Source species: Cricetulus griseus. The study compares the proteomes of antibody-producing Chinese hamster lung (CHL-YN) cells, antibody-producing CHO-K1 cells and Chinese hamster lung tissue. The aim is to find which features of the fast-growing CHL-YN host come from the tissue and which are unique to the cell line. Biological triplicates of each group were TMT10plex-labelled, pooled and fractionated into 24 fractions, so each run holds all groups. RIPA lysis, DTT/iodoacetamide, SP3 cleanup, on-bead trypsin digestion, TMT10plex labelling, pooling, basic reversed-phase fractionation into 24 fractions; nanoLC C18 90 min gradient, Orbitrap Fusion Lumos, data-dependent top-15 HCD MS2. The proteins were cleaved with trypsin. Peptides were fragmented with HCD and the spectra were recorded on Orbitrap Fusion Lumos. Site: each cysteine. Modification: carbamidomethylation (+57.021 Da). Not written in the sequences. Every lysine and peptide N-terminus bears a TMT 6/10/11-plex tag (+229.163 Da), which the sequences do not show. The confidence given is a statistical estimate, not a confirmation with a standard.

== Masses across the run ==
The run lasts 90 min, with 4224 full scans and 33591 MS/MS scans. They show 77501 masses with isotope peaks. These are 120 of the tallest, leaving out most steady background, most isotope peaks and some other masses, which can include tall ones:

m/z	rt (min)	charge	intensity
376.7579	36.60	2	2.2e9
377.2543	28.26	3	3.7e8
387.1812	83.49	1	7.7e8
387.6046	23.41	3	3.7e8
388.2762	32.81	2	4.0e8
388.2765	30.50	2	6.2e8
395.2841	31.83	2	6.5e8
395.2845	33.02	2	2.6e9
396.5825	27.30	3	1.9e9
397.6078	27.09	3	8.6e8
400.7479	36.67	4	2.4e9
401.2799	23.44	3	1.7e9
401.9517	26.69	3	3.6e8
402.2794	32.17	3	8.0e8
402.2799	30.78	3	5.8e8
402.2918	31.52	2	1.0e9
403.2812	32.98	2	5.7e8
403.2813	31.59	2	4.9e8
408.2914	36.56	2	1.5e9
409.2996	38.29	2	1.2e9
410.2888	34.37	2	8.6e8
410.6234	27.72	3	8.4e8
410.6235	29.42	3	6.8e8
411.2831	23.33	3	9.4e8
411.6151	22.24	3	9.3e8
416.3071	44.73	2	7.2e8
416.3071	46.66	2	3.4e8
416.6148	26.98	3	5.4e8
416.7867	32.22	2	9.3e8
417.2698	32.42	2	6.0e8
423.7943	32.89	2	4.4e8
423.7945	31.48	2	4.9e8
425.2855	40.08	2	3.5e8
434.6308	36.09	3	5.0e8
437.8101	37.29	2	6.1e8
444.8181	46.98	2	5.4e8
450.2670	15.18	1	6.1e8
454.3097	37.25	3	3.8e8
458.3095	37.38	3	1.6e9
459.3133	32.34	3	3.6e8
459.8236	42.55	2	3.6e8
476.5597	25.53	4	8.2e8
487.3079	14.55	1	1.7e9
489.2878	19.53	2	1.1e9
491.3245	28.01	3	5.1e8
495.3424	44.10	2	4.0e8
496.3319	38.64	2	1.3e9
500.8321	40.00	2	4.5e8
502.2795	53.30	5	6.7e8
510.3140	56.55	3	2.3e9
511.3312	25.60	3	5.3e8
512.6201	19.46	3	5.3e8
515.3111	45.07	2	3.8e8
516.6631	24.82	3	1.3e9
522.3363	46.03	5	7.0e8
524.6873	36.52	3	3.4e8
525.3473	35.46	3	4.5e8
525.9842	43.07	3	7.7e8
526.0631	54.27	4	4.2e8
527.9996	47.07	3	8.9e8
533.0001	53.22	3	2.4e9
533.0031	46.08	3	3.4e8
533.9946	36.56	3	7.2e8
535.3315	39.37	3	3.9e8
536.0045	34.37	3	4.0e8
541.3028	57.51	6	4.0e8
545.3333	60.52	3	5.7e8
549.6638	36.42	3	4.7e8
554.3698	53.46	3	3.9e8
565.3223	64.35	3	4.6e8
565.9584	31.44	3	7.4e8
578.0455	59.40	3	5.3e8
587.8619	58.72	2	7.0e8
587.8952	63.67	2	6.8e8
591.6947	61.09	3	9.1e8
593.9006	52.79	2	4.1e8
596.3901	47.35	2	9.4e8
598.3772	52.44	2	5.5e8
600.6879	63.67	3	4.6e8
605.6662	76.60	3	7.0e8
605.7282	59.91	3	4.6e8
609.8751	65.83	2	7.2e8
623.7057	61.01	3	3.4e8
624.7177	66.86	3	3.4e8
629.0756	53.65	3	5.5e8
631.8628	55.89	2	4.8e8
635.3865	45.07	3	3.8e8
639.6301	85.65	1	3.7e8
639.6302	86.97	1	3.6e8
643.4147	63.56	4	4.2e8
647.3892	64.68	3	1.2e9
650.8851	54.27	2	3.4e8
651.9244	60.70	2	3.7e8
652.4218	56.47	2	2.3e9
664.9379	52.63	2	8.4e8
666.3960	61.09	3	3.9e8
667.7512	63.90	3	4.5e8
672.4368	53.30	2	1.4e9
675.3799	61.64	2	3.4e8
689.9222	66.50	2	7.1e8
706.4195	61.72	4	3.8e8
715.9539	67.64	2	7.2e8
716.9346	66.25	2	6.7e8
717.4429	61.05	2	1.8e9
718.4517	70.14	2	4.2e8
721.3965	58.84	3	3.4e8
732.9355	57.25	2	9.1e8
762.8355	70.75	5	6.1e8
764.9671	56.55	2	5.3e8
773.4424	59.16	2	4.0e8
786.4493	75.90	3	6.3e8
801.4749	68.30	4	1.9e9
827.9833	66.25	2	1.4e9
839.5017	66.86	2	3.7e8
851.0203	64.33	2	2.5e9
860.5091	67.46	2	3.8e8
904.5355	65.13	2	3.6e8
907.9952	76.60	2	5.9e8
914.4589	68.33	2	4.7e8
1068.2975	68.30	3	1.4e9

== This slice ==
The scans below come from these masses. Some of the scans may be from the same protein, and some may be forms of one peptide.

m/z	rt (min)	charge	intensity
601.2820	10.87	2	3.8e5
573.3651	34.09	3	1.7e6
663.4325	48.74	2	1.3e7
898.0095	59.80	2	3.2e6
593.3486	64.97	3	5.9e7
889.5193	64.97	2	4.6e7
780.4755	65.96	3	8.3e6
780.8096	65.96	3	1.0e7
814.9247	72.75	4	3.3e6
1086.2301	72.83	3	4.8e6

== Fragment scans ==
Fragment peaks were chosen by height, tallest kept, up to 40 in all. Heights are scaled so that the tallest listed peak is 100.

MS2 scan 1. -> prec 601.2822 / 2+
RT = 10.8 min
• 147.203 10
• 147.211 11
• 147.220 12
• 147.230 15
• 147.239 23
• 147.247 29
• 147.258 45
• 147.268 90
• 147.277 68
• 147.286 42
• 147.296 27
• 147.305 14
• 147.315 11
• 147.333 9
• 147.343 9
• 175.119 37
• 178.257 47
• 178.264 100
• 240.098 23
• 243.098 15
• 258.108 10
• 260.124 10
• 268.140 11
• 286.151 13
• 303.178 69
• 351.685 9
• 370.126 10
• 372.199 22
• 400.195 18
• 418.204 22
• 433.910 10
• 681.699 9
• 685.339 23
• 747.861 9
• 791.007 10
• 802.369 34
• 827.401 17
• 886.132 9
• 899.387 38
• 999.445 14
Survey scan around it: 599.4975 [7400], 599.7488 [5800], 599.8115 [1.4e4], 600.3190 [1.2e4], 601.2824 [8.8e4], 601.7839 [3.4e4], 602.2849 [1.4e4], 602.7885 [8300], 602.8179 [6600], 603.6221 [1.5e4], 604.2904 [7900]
Assignments: nothing assigned
Peptide: none found

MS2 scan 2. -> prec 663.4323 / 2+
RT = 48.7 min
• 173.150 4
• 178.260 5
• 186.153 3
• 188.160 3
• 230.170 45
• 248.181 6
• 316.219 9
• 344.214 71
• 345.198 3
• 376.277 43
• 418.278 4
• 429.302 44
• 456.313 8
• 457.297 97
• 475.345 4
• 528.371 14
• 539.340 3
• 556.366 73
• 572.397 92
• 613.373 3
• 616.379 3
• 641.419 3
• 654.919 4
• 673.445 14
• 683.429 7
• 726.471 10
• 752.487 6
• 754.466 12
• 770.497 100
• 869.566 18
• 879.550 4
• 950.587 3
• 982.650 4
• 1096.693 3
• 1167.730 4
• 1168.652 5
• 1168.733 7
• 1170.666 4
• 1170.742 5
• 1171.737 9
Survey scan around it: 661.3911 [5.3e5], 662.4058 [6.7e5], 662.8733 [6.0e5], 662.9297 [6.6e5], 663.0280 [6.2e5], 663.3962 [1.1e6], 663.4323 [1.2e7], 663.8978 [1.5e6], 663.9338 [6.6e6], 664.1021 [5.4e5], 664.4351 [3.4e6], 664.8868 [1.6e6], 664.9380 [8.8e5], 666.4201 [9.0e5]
Assignments: {"770.497": "y5", "457.297": "b2", "572.397": "y3", "556.366": "b3", "344.214": "b1", "230.170": "cleaved tag", "429.302": "a2", "376.277": "y1", "869.566": "y6", "673.445": "y4", "528.371": "a3", "754.466": "b5", "726.471": "a5", "316.219": "a1", "752.487": "y5-H2O", "475.345": "y2", "654.919": "parent-NH3++", "982.650": "y7", "950.587": "b7", "539.340": "b3-NH3"}
Peptide: NIVPTPVK, probability 99%

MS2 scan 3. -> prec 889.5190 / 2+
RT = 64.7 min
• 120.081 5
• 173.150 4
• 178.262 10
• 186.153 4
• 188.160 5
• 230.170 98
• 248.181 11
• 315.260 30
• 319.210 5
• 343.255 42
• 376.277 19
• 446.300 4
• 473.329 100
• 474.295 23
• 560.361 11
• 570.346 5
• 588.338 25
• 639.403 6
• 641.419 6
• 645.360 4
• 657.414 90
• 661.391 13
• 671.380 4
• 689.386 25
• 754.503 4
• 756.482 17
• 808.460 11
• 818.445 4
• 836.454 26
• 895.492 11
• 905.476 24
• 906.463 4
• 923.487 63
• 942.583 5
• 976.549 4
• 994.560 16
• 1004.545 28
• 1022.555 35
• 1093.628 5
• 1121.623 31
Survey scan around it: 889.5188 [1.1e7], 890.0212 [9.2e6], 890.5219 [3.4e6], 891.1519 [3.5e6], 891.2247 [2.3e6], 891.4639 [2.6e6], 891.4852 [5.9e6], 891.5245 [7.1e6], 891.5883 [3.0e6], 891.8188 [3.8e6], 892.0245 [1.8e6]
Assignments: {"473.329": "y2", "230.170": "cleaved tag", "657.414": "y4", "923.487": "b6", "343.255": "b1", "1022.555": "b7", "1121.623": "b8", "315.260": "a1", "1004.545": "b7-H2O", "836.454": "b5", "689.386": "b4", "588.338": "b3", "905.476": "b6-H2O", "474.295": "b2", "376.277": "y1", "756.482": "y5", "994.560": "a7", "661.391": "a4", "895.492": "a6", "560.361": "y3", "808.460": "a5", "639.403": "y4-H2O", "1093.628": "a8", "942.583": "y7", "120.081": "F immonium", "906.463": "b6-NH3", "671.380": "b4-H2O", "446.300": "a2", "818.445": "b5-H2O"}
Peptide: IMNTFSVVPSPK, probability 99%

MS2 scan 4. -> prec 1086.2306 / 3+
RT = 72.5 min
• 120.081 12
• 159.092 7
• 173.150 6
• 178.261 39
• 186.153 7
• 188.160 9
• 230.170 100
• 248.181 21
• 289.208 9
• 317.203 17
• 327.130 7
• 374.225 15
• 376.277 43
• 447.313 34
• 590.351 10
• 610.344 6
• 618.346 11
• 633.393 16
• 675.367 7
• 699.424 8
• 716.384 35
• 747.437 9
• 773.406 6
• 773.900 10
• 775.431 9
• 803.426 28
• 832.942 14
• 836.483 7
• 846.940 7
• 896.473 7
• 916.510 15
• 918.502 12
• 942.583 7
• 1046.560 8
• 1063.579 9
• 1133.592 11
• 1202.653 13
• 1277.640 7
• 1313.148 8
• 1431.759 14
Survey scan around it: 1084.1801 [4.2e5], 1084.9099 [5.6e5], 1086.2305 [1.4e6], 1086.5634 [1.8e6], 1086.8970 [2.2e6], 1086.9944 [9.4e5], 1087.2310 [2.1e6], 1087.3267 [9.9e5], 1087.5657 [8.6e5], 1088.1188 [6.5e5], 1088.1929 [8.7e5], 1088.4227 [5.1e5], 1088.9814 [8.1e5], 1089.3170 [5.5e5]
Assignments: {"230.170": "cleaved tag", "376.277": "y1", "716.384": "b11++", "447.313": "y2", "803.426": "b6", "317.203": "b1", "633.393": "y3", "374.225": "b2", "916.510": "b7", "1431.759": "b11", "1202.653": "b9-NH3", "120.081": "F immonium", "918.502": "y6", "1133.592": "y9", "618.346": "b4", "773.900": "y13-H2O++", "590.351": "a4", "289.208": "a1", "1063.579": "b8", "775.431": "a6", "747.437": "y4", "1046.560": "y8", "327.130": "int. PDN", "896.473": "b14++", "675.367": "b5", "846.940": "b13++", "159.092": "W immonium", "773.406": "b12++", "610.344": "b9++"}
Peptide: SGPFGQIFRPDNFVFGQSGAGNNWAK, probability 99%

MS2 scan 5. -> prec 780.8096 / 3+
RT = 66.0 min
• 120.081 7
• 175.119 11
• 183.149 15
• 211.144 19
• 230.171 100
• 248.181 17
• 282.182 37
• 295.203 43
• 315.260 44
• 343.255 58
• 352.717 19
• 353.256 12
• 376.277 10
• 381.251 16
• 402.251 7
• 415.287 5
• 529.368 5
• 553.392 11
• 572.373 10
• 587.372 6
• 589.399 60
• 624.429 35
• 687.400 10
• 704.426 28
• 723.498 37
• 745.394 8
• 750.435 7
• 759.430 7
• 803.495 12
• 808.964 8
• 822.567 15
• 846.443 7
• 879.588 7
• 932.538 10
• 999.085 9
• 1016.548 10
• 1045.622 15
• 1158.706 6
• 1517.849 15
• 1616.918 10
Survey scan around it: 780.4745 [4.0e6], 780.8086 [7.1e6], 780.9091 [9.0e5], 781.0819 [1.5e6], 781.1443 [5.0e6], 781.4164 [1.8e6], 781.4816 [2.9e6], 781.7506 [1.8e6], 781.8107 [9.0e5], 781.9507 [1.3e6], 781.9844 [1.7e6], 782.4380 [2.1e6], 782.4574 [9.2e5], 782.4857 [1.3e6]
Assignments: {"230.171": "cleaved tag", "589.399": "y3", "343.255": "b1", "315.260": "a1", "295.203": "y3++", "282.182": "int. PLA", "723.498": "b5", "624.429": "b4", "704.426": "y4", "352.717": "y4++", "211.144": "int. PL", "381.251": "int. PLAV", "1045.622": "y7", "1517.849": "y12", "822.567": "b6", "183.149": "int. PL-CO", "803.495": "y5", "553.392": "b3", "175.119": "y1", "572.373": "y3-NH3", "687.400": "y10++", "932.538": "y6", "1616.918": "y13", "999.085": "y17++", "808.964": "y13++", "402.251": "y5++", "879.588": "b7", "759.430": "y12++", "1158.706": "y8", "415.287": "int. GK"}
Peptide: LPLAVVGSNTIIEVN[Deamidated]GKR with an M+1 precursor, probability 75%

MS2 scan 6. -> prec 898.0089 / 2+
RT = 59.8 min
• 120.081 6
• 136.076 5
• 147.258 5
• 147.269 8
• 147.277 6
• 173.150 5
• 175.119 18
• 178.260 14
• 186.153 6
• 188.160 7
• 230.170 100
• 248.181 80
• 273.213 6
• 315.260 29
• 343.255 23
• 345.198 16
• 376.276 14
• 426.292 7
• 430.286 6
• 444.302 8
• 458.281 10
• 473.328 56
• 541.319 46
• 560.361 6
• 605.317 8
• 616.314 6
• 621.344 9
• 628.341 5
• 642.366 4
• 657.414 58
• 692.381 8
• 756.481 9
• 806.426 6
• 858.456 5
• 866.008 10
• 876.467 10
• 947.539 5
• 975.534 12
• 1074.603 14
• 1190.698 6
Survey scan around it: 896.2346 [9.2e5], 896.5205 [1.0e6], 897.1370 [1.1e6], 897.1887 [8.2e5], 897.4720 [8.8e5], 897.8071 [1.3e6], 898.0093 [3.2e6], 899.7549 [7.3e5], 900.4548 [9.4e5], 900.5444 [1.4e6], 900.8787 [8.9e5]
Relative to scan 3, this peptide measures about 16.98 Da heavier. The peaks in common include scan 3's b1, y1, y2, y3, y4 and y5. Shifted by that mass: scan 3's b3 to 605.317.
Assignments: {"230.170": "cleaved tag", "657.414": "y4", "473.328": "y2", "541.319": "b3-CH4SO", "315.260": "a1", "343.255": "b1", "376.276": "y1", "1074.603": "b8-CH4SO", "975.534": "b7-CH4SO", "876.467": "b6-CH4SO", "866.008": "parent-CH4SO++", "756.481": "y5", "605.317": "b3", "426.292": "b2-CH4SO", "1190.698": "y9", "560.361": "y3", "120.081": "F immonium", "642.366": "b4-CH4SO"}
Peptide: IM[Oxidation]N[Deamidated]TFSVVPSPK, probability 98%

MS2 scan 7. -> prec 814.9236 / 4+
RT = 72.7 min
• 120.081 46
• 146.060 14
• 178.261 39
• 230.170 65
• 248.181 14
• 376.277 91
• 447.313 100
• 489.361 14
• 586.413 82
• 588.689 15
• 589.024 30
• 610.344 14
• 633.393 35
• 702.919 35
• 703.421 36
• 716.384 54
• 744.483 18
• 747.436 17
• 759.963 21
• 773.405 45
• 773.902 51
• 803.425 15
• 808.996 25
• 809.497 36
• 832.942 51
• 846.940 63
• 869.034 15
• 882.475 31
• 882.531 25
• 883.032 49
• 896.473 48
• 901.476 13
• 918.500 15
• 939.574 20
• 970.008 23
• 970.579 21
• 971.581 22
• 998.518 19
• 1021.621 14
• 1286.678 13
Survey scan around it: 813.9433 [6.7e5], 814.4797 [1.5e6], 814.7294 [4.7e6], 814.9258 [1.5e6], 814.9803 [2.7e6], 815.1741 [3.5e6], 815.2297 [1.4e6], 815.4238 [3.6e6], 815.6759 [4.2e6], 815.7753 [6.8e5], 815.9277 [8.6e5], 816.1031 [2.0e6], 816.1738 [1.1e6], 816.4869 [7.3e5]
Same neutral mass as scan 4, in a different charge state and at about the same time. Shared peaks include scan 4's b12++, b13++, b14++, y1, y2, y3, y4 and y6.
Assignments: {"447.313": "y2", "376.277": "y1", "230.170": "cleaved tag", "846.940": "b13++", "716.384": "b11++", "773.902": "y13-H2O++", "896.473": "b14++", "120.081": "F immonium", "773.405": "b12++", "633.393": "y3", "970.008": "b15++", "998.518": "b16++", "747.436": "y4", "803.425": "b6", "918.500": "y6", "610.344": "b9++", "901.476": "y6-NH3"}
Peptide: SGPFGQIFRPDNFVFGQSGAGNNWAK, probability 99%

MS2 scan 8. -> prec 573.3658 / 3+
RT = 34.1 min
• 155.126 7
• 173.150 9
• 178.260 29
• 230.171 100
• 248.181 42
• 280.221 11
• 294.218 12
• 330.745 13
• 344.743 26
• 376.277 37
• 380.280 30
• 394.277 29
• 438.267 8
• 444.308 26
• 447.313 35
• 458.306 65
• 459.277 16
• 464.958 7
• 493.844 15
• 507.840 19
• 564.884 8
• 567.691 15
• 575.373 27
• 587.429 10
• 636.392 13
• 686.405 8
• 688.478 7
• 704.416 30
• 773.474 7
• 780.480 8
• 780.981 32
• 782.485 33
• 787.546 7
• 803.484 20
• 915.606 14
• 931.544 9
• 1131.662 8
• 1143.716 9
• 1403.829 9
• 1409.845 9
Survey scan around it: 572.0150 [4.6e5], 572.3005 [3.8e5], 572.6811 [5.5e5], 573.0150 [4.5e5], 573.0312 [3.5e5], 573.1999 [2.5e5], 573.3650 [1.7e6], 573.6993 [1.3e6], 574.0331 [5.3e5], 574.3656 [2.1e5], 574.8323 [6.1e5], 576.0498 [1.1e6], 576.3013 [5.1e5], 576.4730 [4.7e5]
Assignments: {"230.171": "cleaved tag", "458.306": "b4++", "376.277": "y1", "447.313": "y2", "704.416": "y4", "394.277": "b3++", "575.373": "y3", "344.743": "b2++", "803.484": "y5", "507.840": "b5++", "567.691": "parent-NH3+++", "915.606": "b4", "636.392": "b7++", "294.218": "b1++", "587.429": "b1", "931.544": "y6", "1143.716": "b6", "686.405": "y4-H2O", "1131.662": "y8", "787.546": "b3", "688.478": "b2"}
Peptide: KTVQVEQAK, probability 99%

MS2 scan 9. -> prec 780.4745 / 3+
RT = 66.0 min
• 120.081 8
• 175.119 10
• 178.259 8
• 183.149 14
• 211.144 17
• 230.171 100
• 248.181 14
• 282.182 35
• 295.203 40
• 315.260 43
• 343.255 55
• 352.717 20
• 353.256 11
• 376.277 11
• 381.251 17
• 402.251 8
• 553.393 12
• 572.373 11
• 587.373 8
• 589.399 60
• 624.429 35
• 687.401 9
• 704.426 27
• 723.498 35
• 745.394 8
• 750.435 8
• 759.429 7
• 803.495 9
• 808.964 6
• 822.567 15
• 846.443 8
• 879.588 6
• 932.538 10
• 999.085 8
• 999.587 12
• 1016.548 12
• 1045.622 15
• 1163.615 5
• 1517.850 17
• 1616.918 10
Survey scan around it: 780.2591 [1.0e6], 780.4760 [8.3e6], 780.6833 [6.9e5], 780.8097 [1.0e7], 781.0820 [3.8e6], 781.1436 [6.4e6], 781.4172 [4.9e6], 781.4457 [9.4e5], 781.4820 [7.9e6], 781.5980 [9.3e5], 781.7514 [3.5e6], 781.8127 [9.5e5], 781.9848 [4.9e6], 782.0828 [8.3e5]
Assignments: {"230.171": "cleaved tag", "589.399": "y3", "343.255": "b1", "315.260": "a1", "295.203": "y3++", "282.182": "int. PLA", "624.429": "b4", "723.498": "b5", "704.426": "y4", "352.717": "y4++", "1517.850": "y12", "381.251": "int. PLAV", "211.144": "int. PL", "822.567": "b6", "1045.622": "y7", "183.149": "int. PL-CO", "999.587": "y17++ 13C", "553.393": "b3", "572.373": "y3-NH3", "1616.918": "y13", "175.119": "y1", "932.538": "y6", "687.401": "y10++", "803.495": "y5", "999.085": "y17++", "402.251": "y5++", "759.429": "y12++", "879.588": "b7", "808.964": "y13++"}
Peptide: LPLAVVGSNTIIEVN[Deamidated]GKR, probability 99%

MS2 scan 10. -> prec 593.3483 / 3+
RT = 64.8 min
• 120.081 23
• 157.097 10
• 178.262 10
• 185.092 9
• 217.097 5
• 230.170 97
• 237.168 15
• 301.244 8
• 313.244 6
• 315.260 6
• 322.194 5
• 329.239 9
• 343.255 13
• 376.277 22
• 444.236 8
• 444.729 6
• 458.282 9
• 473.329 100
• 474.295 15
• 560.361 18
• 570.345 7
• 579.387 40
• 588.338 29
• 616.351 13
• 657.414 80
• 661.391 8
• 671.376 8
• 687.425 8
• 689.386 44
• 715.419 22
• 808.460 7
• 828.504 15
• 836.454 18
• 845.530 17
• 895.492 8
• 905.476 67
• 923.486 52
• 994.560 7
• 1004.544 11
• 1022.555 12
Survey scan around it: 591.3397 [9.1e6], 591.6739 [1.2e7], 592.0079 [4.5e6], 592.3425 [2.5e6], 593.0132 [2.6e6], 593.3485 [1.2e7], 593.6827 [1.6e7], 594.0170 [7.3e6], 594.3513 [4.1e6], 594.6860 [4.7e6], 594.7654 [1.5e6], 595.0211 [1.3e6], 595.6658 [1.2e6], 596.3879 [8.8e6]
The same neutral mass as scan 3, in a different charge state and at about the same time. The peaks in common include scan 3's b4, b5, b6, b7, y1, y2, y3 and y4.
Assignments: {"473.329": "y2", "230.170": "cleaved tag", "657.414": "y4", "905.476": "b6-H2O", "923.486": "b6", "689.386": "b4", "588.338": "b3", "120.081": "F immonium", "376.277": "y1", "560.361": "y3", "836.454": "b5", "474.295": "b2", "237.168": "y2++", "343.255": "b1", "1022.555": "b7", "1004.544": "b7-H2O", "157.097": "int. PS-CO", "185.092": "int. PS", "895.492": "a6", "671.376": "b4-H2O", "661.391": "a4", "808.460": "a5", "994.560": "a7", "315.260": "a1"}
Peptide: IMNTFSVVPSPK, probability 99%

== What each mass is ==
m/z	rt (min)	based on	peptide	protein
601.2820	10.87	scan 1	not assigned	-
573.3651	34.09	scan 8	KTVQVEQAK	Septin-7 (A0A061I6G9)
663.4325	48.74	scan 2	NIVPTPVK	Hmgcl
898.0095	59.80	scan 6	IM[Oxidation]N[Deamidated]TFSVVPSPK	TUBB5
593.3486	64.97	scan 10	IMNTFSVVPSPK	TUBB5
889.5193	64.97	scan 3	IMNTFSVVPSPK	TUBB5
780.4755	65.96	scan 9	LPLAVVGSNTIIEVN[Deamidated]GKR	Septin-7 (A0A061I6G9)
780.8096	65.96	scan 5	LPLAVVGSNTIIEVN[Deamidated]GKR with an M+1 precursor (uncertain)	Septin-7 (A0A061I6G9), if the peptide is right
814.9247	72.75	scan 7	SGPFGQIFRPDNFVFGQSGAGNNWAK	TUBB5
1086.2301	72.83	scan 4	SGPFGQIFRPDNFVFGQSGAGNNWAK	TUBB5

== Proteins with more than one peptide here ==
- Scans 3, 4, 6, 7 and 10: 2 peptides of Tubulin beta-5 chain (TUBB5, P69893). These scans cover residues 78-103 and 163-174 of its 444 residues.
- Scans 8 and 9: 2 peptides of Septin-7 (H671_4g12516, A0A061I6G9). These scans cover residues 167-175 and 322-339 of its 515 residues. Scan 5 may belong here too.